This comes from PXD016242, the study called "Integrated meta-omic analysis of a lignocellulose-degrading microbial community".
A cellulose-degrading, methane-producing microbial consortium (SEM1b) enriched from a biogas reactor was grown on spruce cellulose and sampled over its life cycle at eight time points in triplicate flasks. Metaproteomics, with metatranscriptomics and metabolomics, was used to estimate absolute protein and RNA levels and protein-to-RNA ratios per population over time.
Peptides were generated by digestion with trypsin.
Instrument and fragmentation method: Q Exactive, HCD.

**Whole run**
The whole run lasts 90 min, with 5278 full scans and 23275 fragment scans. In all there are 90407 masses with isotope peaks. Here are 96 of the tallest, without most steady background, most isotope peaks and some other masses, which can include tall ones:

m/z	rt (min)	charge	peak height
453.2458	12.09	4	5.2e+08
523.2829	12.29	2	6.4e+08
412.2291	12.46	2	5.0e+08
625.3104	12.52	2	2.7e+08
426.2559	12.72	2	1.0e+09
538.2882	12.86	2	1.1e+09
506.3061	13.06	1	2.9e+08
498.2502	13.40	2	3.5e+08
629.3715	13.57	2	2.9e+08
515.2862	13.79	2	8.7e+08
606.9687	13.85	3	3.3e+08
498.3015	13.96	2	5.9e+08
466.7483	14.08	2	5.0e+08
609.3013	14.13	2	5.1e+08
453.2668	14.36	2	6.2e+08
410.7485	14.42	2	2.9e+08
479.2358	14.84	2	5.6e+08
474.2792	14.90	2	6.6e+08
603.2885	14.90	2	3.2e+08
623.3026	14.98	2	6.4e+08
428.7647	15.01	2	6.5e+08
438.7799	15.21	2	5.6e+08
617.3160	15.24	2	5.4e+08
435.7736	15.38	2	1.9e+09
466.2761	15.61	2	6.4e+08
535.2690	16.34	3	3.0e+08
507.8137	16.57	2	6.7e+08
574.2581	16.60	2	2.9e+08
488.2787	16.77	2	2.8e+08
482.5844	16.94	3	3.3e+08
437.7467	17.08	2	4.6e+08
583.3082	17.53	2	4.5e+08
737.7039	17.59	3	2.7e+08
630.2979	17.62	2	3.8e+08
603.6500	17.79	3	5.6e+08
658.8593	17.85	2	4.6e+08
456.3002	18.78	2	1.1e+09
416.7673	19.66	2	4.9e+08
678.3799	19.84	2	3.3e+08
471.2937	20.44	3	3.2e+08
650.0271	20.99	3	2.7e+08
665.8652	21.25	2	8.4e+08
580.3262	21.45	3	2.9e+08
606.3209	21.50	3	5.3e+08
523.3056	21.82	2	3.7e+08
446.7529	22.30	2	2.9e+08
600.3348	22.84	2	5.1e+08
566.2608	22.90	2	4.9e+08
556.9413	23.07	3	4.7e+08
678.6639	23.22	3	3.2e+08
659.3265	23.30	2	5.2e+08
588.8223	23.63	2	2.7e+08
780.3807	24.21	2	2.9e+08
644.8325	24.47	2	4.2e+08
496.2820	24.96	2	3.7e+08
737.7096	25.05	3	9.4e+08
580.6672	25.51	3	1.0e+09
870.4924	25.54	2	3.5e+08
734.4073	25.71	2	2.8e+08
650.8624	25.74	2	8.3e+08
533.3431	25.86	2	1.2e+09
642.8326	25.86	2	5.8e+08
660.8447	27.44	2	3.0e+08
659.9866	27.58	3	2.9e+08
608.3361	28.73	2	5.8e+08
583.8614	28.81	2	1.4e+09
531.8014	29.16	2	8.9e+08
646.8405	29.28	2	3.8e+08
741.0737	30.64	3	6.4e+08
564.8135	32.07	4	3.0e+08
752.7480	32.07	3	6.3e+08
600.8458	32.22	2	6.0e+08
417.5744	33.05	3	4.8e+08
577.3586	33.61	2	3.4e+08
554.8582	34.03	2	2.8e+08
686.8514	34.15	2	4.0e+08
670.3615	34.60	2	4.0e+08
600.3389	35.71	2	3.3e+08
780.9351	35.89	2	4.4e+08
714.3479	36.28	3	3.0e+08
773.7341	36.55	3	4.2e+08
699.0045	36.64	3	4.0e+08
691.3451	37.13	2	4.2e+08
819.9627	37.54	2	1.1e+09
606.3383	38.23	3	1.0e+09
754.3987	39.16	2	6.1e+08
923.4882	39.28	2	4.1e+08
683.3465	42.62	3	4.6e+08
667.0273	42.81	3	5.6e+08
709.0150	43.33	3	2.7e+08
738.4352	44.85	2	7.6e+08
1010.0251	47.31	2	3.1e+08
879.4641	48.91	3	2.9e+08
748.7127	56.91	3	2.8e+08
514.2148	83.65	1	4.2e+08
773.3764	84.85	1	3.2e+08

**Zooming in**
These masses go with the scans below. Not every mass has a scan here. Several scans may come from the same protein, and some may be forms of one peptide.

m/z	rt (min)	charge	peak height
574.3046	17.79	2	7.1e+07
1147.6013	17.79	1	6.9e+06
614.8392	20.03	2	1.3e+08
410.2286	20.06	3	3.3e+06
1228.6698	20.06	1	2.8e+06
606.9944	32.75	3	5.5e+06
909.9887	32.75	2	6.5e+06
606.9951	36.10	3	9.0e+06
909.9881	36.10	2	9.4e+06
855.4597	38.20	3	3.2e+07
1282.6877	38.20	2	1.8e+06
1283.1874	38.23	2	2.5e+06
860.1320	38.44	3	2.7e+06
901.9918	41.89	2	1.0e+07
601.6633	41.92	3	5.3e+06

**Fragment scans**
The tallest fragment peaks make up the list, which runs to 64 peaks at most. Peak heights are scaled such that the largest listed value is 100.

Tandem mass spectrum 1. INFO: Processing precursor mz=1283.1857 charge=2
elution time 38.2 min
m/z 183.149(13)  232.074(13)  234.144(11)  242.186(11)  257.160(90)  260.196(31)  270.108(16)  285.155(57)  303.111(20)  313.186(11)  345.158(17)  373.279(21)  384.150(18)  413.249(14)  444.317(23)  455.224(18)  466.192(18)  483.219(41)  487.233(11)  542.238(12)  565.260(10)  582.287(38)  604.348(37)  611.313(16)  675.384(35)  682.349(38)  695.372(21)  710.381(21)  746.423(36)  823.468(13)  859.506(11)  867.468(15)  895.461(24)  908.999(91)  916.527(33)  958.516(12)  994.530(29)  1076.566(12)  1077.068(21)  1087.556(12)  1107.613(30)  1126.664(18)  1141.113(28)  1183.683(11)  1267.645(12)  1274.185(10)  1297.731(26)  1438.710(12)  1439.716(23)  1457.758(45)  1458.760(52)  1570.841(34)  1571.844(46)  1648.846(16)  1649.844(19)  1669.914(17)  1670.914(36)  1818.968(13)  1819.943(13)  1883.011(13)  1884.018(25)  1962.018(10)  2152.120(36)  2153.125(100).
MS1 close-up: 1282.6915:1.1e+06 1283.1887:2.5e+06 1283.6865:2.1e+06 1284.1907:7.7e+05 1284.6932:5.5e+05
Interpretation: GGGIKPGDNVVIC(cam)GGGPIGIAAC(cam)AILK as its M+1 isotope (confident)
Protein: L-threonine 3-dehydrogenase Tdh (tdh, L7VMY8, Thermoclostridium stercorarium)
Fragment assignments:
- 232.074: int(AC(cam))
- 242.186: y2-H2O
- 257.160: a4
- 260.196: y2
- 270.108: int(PGD)
- 285.155: b4
- 303.111: int(AAC(cam))
- 313.186: int(NVV)
- 345.158: int(C(cam)AI)
- 373.279: y3
- 384.150: int(PGDN)
- 413.249: b5
- 444.317: y4
- 483.219: int(PGDNV)
- 582.287: int(PGDNVV)
- 604.348: y5
- 675.384: y6
- 682.349: b8
- 746.423: y7
- 859.506: y8
- 867.468: a10
- 895.461: b10
- 916.527: y9
- 994.530: b11
- 1076.566: y22++
- 1077.068: y22++ isotope
- 1107.613: b12
- 1126.664: y11
- 1183.683: y12
- 1267.645: b13
- 1297.731: y14
- 1438.710: b16
- 1439.716: b16 isotope
- 1457.758: y15
- 1458.760: y15 isotope
- 1570.841: y16
- 1571.844: y16 isotope
- 1648.846: b18
- 1649.844: b18 isotope
- 1669.914: y17
- 1670.914: y17 isotope
- 1883.011: y19
- 1884.018: y19 isotope
- 2152.120: y22
- 2153.125: y22 isotope

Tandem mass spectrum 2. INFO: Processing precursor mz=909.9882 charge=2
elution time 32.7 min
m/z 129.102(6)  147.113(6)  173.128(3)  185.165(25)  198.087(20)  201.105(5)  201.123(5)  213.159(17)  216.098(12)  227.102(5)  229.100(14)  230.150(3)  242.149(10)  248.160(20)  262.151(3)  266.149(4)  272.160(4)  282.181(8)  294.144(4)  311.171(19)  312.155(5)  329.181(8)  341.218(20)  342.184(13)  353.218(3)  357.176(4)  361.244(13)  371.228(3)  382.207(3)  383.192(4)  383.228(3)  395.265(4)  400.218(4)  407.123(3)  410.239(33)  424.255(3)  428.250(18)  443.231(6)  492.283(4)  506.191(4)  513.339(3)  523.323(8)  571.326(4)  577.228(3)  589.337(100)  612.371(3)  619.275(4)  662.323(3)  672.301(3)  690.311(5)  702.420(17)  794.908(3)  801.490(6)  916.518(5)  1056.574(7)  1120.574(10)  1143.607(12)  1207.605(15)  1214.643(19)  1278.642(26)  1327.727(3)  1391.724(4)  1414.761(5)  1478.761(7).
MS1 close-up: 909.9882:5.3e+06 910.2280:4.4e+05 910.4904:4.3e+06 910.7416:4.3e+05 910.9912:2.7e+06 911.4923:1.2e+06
Interpretation: VIQSIASGM(ox)DVLPMITK (confident)
Protein: L-threonine 3-dehydrogenase Tdh (tdh, L7VMY8, Thermoclostridium stercorarium)
Fragment assignments:
- 129.102: y1-H2O
- 147.113: y1
- 173.128: int(SI-CO)
- 185.165: a2
- 198.087: int(QS-H2O)
- 201.105: int(PM-CO)
- 201.123: int(SI)
- 213.159: b2
- 216.098: int(QS)
- 229.100: int(PM)
- 230.150: y2-H2O
- 242.149: int(IQ)
- 248.160: y2
- 272.160: int(SIA)
- 311.171: int(IQS-H2O)
- 329.181: int(IQS)
- 341.218: b3
- 342.184: int(LPM)
- 361.244: y3
- 400.218: int(QSIA)
- 407.123: int(SGM(ox)D)
- 410.239: b4-H2O
- 428.250: b4
- 443.231: int(PMIT)
- 492.283: y4
- 523.323: b5-H2O
- 571.326: y5-H2O
- 589.337: y5
- 612.371: b6
- 702.420: y6
- 794.908: y15-H2O++
- 801.490: y7
- 916.518: y8
- 1056.574: y10-CH4SO
- 1120.574: y10
- 1143.607: y11-CH4SO
- 1207.605: y11
- 1214.643: y12-CH4SO
- 1278.642: y12
- 1327.727: y13-CH4SO
- 1391.724: y13
- 1414.761: y14-CH4SO
- 1478.761: y14

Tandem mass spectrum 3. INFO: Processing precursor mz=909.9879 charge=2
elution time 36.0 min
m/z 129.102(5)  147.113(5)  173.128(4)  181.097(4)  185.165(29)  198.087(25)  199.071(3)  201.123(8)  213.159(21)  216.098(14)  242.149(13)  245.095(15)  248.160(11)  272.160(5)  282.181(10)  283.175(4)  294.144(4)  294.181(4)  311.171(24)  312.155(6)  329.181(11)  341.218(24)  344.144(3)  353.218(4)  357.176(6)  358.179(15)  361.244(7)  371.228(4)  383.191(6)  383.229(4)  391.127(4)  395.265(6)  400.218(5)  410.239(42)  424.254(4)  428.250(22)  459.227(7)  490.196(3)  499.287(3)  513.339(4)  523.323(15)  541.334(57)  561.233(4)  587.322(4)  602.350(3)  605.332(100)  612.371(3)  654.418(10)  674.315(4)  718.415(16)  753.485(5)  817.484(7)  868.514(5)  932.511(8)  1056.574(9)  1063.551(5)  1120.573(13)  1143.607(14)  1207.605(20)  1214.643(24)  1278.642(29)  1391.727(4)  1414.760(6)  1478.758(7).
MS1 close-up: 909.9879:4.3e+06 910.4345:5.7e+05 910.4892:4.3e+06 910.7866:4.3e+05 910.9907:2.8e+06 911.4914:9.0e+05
Same precursor as scan 2, but 3 min later. A modification may sit on another residue here, which would move the fragments between the two sites. Recurring here: scan 2's y1, y2, y3, y10, y11, y12, y13 and y14.
Interpretation: VIQSIASGMDVLPM(ox)ITK (confident)
Protein: L-threonine 3-dehydrogenase Tdh (tdh, L7VMY8, Thermoclostridium stercorarium)
Fragment assignments:
- 129.102: y1-H2O
- 147.113: y1
- 173.128: int(SI-CO)
- 185.165: a2
- 198.087: int(QS-H2O)
- 201.123: int(SI)
- 213.159: b2
- 216.098: int(QS)
- 242.149: int(IQ)
- 245.095: int(PM(ox))
- 248.160: y2
- 272.160: int(SIA)
- 311.171: int(IQS-H2O)
- 329.181: int(IQS)
- 341.218: b3
- 358.179: int(LPM(ox))
- 361.244: y3
- 391.127: int(SGMD)
- 400.218: int(QSIA)
- 410.239: b4-H2O
- 428.250: b4
- 459.227: int(MDVL)
- 513.339: a5
- 523.323: b5-H2O
- 541.334: b5
- 587.322: y5-H2O
- 605.332: y5
- 612.371: b6
- 654.418: y6-CH4SO
- 718.415: y6
- 753.485: y7-CH4SO
- 817.484: y7
- 868.514: y8-CH4SO
- 932.511: y8
- 1056.574: y10-CH4SO
- 1063.551: y9
- 1120.573: y10
- 1143.607: y11-CH4SO
- 1207.605: y11
- 1214.643: b12
- 1278.642: y12
- 1391.727: y13
- 1414.760: y14-CH4SO
- 1478.758: y14

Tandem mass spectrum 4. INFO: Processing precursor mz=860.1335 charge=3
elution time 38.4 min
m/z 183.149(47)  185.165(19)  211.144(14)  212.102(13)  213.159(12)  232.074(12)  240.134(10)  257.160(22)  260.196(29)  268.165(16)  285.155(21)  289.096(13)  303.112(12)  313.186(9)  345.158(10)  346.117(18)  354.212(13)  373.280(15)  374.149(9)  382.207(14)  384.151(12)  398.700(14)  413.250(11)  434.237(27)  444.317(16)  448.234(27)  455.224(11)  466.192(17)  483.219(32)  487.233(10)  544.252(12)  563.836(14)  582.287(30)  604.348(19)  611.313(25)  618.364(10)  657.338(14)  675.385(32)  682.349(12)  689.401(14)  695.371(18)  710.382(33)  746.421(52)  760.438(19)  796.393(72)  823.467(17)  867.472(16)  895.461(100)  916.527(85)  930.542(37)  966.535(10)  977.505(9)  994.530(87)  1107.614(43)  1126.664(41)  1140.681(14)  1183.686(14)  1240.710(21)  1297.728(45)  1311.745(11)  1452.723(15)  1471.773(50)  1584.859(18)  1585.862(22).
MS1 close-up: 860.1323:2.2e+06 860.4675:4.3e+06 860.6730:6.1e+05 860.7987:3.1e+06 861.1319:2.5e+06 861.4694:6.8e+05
Interpretation: GGGIKPGDNVVIC(pam)GGGPIGIAAC(cam)AILK (probable)
Protein: L-threonine 3-dehydrogenase Tdh (tdh, L7VMY8, Thermoclostridium stercorarium)
Fragment assignments:
- 183.149: int(PI-CO)
- 185.165: int(VI-CO)
- 211.144: int(PI)
- 212.102: int(GGP)
- 213.159: int(VI)
- 232.074: int(C(pam)G)
- 257.160: a4
- 260.196: y2
- 268.165: int(GPI)
- 285.155: b4
- 289.096: int(C(pam)GG)
- 303.112: int(AAC(cam))
- 313.186: int(NVV)
- 345.158: int(IC(pam)G)
- 346.117: int(C(pam)GGG)
- 373.280: y3
- 374.149: int(AAC(cam)A)
- 384.151: int(PGDN)
- 398.700: b9++
- 413.250: b5
- 444.317: y4
- 448.234: b10++
- 483.219: int(PGDNV)
- 563.836: y11++
- 582.287: int(PGDNVV)
- 604.348: y5
- 675.385: y6
- 682.349: b8
- 746.421: y7
- 796.393: b9
- 867.472: a10
- 895.461: b10
- 916.527: y9
- 966.535: a11
- 977.505: b11-NH3
- 994.530: b11
- 1107.614: b12
- 1126.664: y11
- 1183.686: y12
- 1240.710: y13
- 1297.728: y14
- 1452.723: b16
- 1471.773: y15
- 1584.859: y16
- 1585.862: y16 isotope

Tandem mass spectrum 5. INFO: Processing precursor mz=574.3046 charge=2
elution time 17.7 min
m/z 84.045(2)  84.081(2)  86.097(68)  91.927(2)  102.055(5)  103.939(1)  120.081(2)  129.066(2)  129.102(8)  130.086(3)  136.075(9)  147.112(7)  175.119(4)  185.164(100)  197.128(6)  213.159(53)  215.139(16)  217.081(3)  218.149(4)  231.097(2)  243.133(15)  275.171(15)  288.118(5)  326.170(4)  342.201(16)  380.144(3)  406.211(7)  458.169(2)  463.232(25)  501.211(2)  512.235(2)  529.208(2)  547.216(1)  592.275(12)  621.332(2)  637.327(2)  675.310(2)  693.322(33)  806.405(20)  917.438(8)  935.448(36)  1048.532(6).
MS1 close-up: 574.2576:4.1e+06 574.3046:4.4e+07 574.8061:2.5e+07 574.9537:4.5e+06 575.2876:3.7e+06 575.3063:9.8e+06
Interpretation: VLEITEGMGAK (confident)
Protein: L-threonine 3-dehydrogenase Tdh (tdh, L7VMY8, Thermoclostridium stercorarium)
Fragment assignments:
- 84.045: imm(E-H2O)
- 84.081: imm(K-NH3)
- 86.097: imm(L/I)
- 102.055: imm(E)
- 129.066: int(GA)
- 129.102: y1-H2O
- 130.086: y1-NH3
- 147.112: y1
- 185.164: a2
- 197.128: int(IT-H2O)
- 213.159: b2
- 215.139: int(IT)
- 218.149: y2
- 231.097: int(TE)
- 243.133: int(LE)
- 275.171: y3
- 288.118: int(TEG)
- 342.201: b3
- 406.211: y4
- 463.232: y5
- 592.275: y6
- 675.310: y7-H2O
- 693.322: y7
- 806.405: y8
- 917.438: y9-H2O
- 935.448: y9
- 1048.532: y10

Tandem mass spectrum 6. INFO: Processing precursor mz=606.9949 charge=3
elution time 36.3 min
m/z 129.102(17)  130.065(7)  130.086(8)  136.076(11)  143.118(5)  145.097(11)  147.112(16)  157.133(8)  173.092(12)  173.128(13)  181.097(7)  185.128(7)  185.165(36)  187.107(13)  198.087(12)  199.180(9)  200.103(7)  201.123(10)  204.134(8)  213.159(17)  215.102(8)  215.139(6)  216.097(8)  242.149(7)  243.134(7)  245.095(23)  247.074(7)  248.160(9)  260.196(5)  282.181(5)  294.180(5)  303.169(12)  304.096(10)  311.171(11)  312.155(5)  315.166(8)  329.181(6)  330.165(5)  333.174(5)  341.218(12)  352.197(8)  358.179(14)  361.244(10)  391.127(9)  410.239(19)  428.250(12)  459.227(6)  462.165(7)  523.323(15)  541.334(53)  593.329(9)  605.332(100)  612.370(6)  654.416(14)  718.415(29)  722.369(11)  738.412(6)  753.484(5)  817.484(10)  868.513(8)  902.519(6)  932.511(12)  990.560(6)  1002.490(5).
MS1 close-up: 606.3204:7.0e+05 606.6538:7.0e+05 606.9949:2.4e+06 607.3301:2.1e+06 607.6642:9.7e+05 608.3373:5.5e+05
The same neutral mass as scan 2, at another charge, but 4 min later. A modification may sit on another residue here, which would move the fragments between the two sites. The peaks in common include scan 2's b2, b3, b4, b6, y1, y2 and y3.
Interpretation: VIQSIASGMDVLPM(ox)ITK (confident)
Protein: L-threonine 3-dehydrogenase Tdh (tdh, L7VMY8, Thermoclostridium stercorarium)
Fragment assignments:
- 129.102: y1-H2O
- 130.086: y1-NH3
- 147.112: y1
- 157.133: int(IA-CO)
- 173.128: int(SI-CO)
- 185.128: int(IA)
- 185.165: a2
- 187.107: int(DV-CO)
- 198.087: int(QS-H2O)
- 201.123: int(SI)
- 213.159: b2
- 215.102: int(DV)
- 215.139: int(IT)
- 216.097: int(QS)
- 242.149: int(IQ)
- 245.095: int(PM(ox))
- 247.074: int(MD)
- 248.160: y2
- 303.169: y5++
- 304.096: int(GMD)
- 311.171: int(IQS-H2O)
- 329.181: int(IQS)
- 341.218: b3
- 358.179: int(LPM(ox))
- 361.244: y3
- 391.127: int(SGMD)
- 410.239: b4-H2O
- 428.250: b4
- 459.227: int(MDVL)
- 523.323: b5-H2O
- 541.334: b5
- 605.332: y5
- 612.370: b6
- 654.416: y6-CH4SO
- 718.415: y6
- 738.412: b8-H2O
- 753.484: y7-CH4SO
- 817.484: y7
- 868.513: y8-CH4SO
- 932.511: y8
- 1002.490: b10

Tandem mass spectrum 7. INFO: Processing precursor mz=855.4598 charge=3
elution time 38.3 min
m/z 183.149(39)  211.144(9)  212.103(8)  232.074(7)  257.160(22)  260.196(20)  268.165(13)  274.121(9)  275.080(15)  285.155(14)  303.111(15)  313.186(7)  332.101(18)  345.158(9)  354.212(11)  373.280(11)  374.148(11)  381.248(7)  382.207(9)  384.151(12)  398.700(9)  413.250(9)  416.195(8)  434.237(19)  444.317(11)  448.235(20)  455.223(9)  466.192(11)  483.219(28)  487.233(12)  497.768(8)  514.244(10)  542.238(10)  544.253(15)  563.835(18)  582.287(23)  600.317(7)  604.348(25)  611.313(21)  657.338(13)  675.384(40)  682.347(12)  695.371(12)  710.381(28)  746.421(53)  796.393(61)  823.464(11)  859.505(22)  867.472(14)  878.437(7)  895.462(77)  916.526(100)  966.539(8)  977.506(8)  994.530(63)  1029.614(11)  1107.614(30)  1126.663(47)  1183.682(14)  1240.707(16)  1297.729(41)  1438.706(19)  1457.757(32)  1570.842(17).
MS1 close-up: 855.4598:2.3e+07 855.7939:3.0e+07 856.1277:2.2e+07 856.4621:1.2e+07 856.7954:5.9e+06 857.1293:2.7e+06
Against scan 4, this peptide measures about 14.02 Da lighter. Shared peaks include that scan's y6, y7, y9, y11, y11++, y12, y13 and y14. Moved by the same mass: scan 4's b16 to 1438.706, y15 to 1457.757, y16 to 1570.842.
Interpretation: GGGIKPGDNVVIC(cam)GGGPIGIAAC(cam)AILK (confident)
Protein: L-threonine 3-dehydrogenase Tdh (tdh, L7VMY8, Thermoclostridium stercorarium)
Fragment assignments:
- 183.149: int(PI-CO)
- 211.144: int(PI)
- 212.103: int(GGP)
- 232.074: int(AC(cam))
- 257.160: a4
- 260.196: y2
- 268.165: int(GPI)
- 274.121: int(IC(cam))
- 275.080: int(C(cam)GG)
- 285.155: b4
- 303.111: int(AAC(cam))
- 313.186: int(NVV)
- 332.101: int(C(cam)GGG)
- 345.158: int(C(cam)AI)
- 373.280: y3
- 374.148: int(AAC(cam)A)
- 381.248: int(PIGI)
- 384.151: int(PGDN)
- 398.700: b9++
- 413.250: b5
- 416.195: int(IAAC(cam))
- 444.317: y4
- 448.235: b10++
- 483.219: int(PGDNV)
- 497.768: b11++
- 563.835: y11++
- 582.287: int(PGDNVV)
- 604.348: y5
- 675.384: y6
- 682.347: b8
- 746.421: y7
- 796.393: b9
- 859.505: y8
- 867.472: a10
- 878.437: b10-NH3
- 895.462: b10
- 916.526: y9
- 966.539: a11
- 977.506: b11-NH3
- 994.530: b11
- 1029.614: y10
- 1107.614: b12
- 1126.663: y11
- 1183.682: y12
- 1240.707: y13
- 1297.729: y14
- 1438.706: b16
- 1457.757: y15
- 1570.842: y16

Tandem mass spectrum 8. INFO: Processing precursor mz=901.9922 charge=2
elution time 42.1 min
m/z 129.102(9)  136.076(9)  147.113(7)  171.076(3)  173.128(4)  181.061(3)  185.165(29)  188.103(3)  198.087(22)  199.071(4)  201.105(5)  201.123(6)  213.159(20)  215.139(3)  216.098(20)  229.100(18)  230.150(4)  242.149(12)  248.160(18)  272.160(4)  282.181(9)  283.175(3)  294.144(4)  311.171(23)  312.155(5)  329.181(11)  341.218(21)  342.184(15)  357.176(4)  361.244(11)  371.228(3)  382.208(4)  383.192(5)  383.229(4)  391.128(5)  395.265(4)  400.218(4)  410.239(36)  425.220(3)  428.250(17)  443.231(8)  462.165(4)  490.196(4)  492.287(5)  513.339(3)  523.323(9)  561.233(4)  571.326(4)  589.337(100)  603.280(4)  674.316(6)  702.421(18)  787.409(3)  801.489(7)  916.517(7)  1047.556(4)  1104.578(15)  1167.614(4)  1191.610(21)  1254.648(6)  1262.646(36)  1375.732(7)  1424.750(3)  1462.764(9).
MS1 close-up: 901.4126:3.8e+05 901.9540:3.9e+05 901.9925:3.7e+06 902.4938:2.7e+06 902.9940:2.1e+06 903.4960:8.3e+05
Against scan 3, the neutral mass is about 15.99 Da lighter. The peaks in common include that scan's b2, b3, b4, y1, y2 and y3. Moved by the same mass: that scan's y5 to 589.337, y6 to 702.421, y7 to 801.489, y8 to 916.517, y9 to 1047.556.
Interpretation: VIQSIASGMDVLPMITK (confident)
Protein: L-threonine 3-dehydrogenase Tdh (tdh, L7VMY8, Thermoclostridium stercorarium)
Fragment assignments:
- 129.102: y1-H2O
- 147.113: y1
- 173.128: int(SI-CO)
- 185.165: a2
- 188.103: int(QS-CO)
- 198.087: int(QS-H2O)
- 201.105: int(PM-CO)
- 201.123: int(SI)
- 213.159: b2
- 215.139: int(IT)
- 216.098: int(QS)
- 229.100: int(PM)
- 230.150: y2-H2O
- 242.149: int(IQ)
- 248.160: y2
- 272.160: int(SIA)
- 311.171: int(IQS-H2O)
- 329.181: int(IQS)
- 341.218: b3
- 342.184: int(LPM)
- 361.244: y3
- 391.128: int(SGMD)
- 400.218: int(QSIA)
- 410.239: b4-H2O
- 428.250: b4
- 443.231: int(PMIT)
- 492.287: y4
- 523.323: b5-H2O
- 571.326: y5-H2O
- 589.337: y5
- 702.421: y6
- 801.489: y7
- 916.517: y8
- 1047.556: y9
- 1104.578: y10
- 1191.610: y11
- 1262.646: y12
- 1375.732: y13
- 1462.764: y14

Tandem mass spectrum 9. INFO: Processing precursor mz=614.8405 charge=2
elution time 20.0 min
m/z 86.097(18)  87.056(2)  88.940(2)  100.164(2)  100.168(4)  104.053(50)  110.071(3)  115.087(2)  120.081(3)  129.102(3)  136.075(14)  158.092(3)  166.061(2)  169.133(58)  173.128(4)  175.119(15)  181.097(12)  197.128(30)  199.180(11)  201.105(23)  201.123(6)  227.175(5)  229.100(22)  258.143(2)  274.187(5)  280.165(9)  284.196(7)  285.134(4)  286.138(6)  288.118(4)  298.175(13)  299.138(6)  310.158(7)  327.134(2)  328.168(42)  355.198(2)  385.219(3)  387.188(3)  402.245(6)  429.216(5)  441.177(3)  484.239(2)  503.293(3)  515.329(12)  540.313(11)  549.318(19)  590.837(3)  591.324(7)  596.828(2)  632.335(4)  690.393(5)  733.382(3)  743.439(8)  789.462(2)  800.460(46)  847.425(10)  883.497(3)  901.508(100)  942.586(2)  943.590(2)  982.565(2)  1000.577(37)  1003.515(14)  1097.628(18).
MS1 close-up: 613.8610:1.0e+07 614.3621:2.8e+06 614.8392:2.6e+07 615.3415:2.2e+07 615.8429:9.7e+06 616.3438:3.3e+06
Interpretation: MPVTGEVLQVR (confident)
Protein: L-threonine 3-dehydrogenase Tdh (tdh, L7VMY8, Thermoclostridium stercorarium)
Fragment assignments:
- 86.097: imm(L/I)
- 104.053: imm(M)
- 158.092: y1-NH3
- 169.133: int(PV-CO)
- 173.128: int(VT-CO)
- 175.119: y1
- 197.128: int(PV)
- 201.105: a2
- 201.123: int(VT)
- 229.100: b2
- 258.143: int(VTG)
- 274.187: y2
- 280.165: int(PVT-H2O)
- 286.138: int(GEV)
- 288.118: int(TGE)
- 298.175: int(PVT)
- 310.158: b3-H2O
- 328.168: b3
- 355.198: int(PVTG)
- 385.219: y3-NH3
- 387.188: int(VTGE)
- 402.245: y3
- 429.216: b4
- 484.239: int(PVTGE)
- 515.329: y4
- 540.313: y10-H2O++
- 549.318: y10++
- 743.439: y6
- 800.460: y7
- 883.497: y8-H2O
- 901.508: y8
- 982.565: y9-H2O
- 1000.577: y9
- 1097.628: y10

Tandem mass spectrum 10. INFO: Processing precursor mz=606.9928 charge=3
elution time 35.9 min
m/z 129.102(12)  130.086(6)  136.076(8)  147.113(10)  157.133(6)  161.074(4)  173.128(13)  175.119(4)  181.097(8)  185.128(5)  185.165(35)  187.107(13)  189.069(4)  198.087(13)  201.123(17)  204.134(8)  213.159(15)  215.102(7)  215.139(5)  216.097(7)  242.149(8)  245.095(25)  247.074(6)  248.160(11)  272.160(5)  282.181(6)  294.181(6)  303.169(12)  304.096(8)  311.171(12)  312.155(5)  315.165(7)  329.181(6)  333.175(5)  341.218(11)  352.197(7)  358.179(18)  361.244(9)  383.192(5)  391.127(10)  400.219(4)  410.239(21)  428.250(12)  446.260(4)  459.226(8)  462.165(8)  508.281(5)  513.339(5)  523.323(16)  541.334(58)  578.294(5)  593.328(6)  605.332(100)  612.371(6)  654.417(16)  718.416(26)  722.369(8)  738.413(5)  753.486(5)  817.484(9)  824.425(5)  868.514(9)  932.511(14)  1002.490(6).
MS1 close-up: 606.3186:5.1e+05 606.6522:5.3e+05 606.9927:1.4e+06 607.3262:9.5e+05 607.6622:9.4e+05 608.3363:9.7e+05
The same neutral mass as scan 3, in a different charge state and at about the same time. Shared peaks include that scan's b6, y1, y2, y3, y5, y6, y7 and y8.
Interpretation: VIQSIASGMDVLPM(ox)ITK (confident)
Protein: L-threonine 3-dehydrogenase Tdh (tdh, L7VMY8, Thermoclostridium stercorarium)
Fragment assignments:
- 129.102: y1-H2O
- 130.086: y1-NH3
- 147.113: y1
- 157.133: int(IA-CO)
- 161.074: int(GM-CO)
- 173.128: int(SI-CO)
- 185.128: int(IA)
- 185.165: a2
- 187.107: int(DV-CO)
- 189.069: int(GM)
- 198.087: int(QS-H2O)
- 201.123: int(SI)
- 213.159: b2
- 215.102: int(DV)
- 215.139: int(IT)
- 216.097: int(QS)
- 242.149: int(IQ)
- 245.095: int(PM(ox))
- 247.074: int(MD)
- 248.160: y2
- 272.160: int(SIA)
- 303.169: y5++
- 304.096: int(GMD)
- 311.171: int(IQS-H2O)
- 329.181: int(IQS)
- 341.218: b3
- 358.179: int(LPM(ox))
- 361.244: y3
- 391.127: int(SGMD)
- 400.219: int(QSIA)
- 410.239: b4-H2O
- 428.250: b4
- 459.226: int(MDVL)
- 508.281: y4
- 513.339: a5
- 523.323: b5-H2O
- 541.334: b5
- 605.332: y5
- 612.371: b6
- 654.417: y6-CH4SO
- 718.416: y6
- 738.413: b8-H2O
- 753.486: y7-CH4SO
- 817.484: y7
- 868.514: y8-CH4SO
- 932.511: y8
- 1002.490: b10

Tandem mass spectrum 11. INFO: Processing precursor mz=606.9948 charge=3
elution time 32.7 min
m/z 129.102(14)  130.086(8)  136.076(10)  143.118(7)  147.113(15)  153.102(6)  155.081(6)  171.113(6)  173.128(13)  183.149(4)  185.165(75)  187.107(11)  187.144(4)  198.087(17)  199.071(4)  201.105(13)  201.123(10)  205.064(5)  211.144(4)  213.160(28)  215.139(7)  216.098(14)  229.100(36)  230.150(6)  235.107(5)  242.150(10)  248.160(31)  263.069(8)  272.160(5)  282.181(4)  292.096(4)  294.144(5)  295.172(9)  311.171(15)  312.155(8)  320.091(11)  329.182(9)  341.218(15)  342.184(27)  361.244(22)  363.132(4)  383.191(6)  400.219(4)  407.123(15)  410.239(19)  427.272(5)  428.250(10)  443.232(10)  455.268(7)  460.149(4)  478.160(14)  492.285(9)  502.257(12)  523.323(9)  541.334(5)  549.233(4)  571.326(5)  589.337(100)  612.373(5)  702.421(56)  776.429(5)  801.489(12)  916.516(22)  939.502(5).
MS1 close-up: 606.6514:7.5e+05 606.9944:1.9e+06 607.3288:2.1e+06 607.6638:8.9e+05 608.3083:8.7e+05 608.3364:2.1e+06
Same precursor as scan 6, but 4 min earlier. A modification may sit on another residue here, which would move the fragments between the two sites. Shared peaks include that scan's b2, b3, b4, b5, b6, y1, y2 and y3.
Interpretation: VIQSIASGM(ox)DVLPMITK (confident)
Protein: L-threonine 3-dehydrogenase Tdh (tdh, L7VMY8, Thermoclostridium stercorarium)
Fragment assignments:
- 129.102: y1-H2O
- 130.086: y1-NH3
- 147.113: y1
- 173.128: int(SI-CO)
- 183.149: int(LP-CO)
- 185.165: a2
- 187.144: int(IT-CO)
- 198.087: int(QS-H2O)
- 201.105: int(PM-CO)
- 201.123: int(SI)
- 205.064: int(GM(ox))
- 211.144: int(LP)
- 213.160: b2
- 215.139: int(IT)
- 216.098: int(QS)
- 229.100: int(PM)
- 230.150: y2-H2O
- 242.150: int(IQ)
- 248.160: y2
- 263.069: int(M(ox)D)
- 272.160: int(SIA)
- 292.096: int(SGM(ox))
- 295.172: y5++
- 311.171: int(IQS-H2O)
- 320.091: int(GM(ox)D)
- 329.182: int(IQS)
- 341.218: b3
- 342.184: int(LPM)
- 361.244: y3
- 363.132: int(ASGM(ox))
- 400.219: int(QSIA)
- 407.123: int(SGM(ox)D)
- 410.239: b4-H2O
- 428.250: b4
- 443.232: int(PMIT)
- 455.268: int(LPMI)
- 492.285: y4
- 523.323: b5-H2O
- 541.334: b5
- 571.326: y5-H2O
- 589.337: y5
- 612.373: b6
- 702.421: y6
- 801.489: y7
- 916.516: y8

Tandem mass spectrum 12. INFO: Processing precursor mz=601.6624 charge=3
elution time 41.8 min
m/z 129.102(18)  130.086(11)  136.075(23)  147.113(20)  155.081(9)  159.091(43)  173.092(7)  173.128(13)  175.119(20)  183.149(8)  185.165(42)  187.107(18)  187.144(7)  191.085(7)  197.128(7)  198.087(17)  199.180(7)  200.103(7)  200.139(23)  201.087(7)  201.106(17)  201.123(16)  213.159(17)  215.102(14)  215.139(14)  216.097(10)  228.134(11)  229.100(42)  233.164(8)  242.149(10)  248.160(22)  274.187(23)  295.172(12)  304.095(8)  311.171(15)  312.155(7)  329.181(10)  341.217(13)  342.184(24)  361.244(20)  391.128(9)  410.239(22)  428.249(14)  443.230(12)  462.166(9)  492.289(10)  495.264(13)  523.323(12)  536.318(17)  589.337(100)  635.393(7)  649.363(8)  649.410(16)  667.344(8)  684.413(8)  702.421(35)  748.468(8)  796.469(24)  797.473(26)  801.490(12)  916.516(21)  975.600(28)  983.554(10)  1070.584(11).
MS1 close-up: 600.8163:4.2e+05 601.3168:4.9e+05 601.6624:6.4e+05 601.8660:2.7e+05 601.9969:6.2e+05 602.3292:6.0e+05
The same neutral mass as scan 8, in a different charge state and at about the same time. Shared peaks include scan 8's y1, y2, y3, y4, y5, y6, y7 and y8.
Interpretation: VIQSIASGMDVLPMITK (confident)
Protein: L-threonine 3-dehydrogenase Tdh (tdh, L7VMY8, Thermoclostridium stercorarium)
Fragment assignments:
- 129.102: y1-H2O
- 130.086: y1-NH3
- 147.113: y1
- 185.165: a2
- 198.087: int(ASG-H2O)
- 213.159: b2
- 216.097: int(ASG)
- 248.160: y2
- 295.172: y5++
- 304.095: int(GMD)
- 311.171: int(IQS-H2O)
- 329.181: int(IQS)
- 341.217: b3
- 342.184: int(LPM)
- 361.244: y3
- 391.128: int(SGMD)
- 410.239: b4-H2O
- 428.249: b4
- 443.230: int(PMIT)
- 492.289: y4
- 523.323: b5-H2O
- 589.337: y5
- 684.413: y6-H2O
- 702.421: y6
- 801.490: y7
- 916.516: y8

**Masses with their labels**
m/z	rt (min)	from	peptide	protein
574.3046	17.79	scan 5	VLEITEGMGAK	tdh
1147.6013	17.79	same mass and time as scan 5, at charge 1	VLEITEGMGAK	tdh
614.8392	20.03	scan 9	MPVTGEVLQVR	tdh
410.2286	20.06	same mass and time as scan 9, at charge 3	MPVTGEVLQVR	tdh
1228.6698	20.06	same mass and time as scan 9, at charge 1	MPVTGEVLQVR	tdh
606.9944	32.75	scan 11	VIQSIASGM(ox)DVLPMITK	tdh
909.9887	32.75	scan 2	VIQSIASGM(ox)DVLPMITK	tdh
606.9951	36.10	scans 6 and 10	VIQSIASGMDVLPM(ox)ITK	tdh
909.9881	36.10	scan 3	VIQSIASGMDVLPM(ox)ITK	tdh
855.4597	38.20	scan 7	GGGIKPGDNVVIC(cam)GGGPIGIAAC(cam)AILK	tdh
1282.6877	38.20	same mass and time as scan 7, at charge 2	GGGIKPGDNVVIC(cam)GGGPIGIAAC(cam)AILK	tdh
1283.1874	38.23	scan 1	GGGIKPGDNVVIC(cam)GGGPIGIAAC(cam)AILK as its M+1 isotope	tdh
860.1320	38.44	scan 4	GGGIKPGDNVVIC(pam)GGGPIGIAAC(cam)AILK	tdh
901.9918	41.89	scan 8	VIQSIASGMDVLPMITK	tdh
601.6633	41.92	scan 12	VIQSIASGMDVLPMITK	tdh

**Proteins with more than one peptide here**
- Scans 1, 2, 3, 4, 5, 6, 7, 8, 9, 10, 11 and 12: 4 peptides of L-threonine 3-dehydrogenase Tdh (tdh, L7VMY8, Thermoclostridium stercorarium). These scans cover residues 210-236, 276-286, 326-336 and 355-371 of its 399 residues.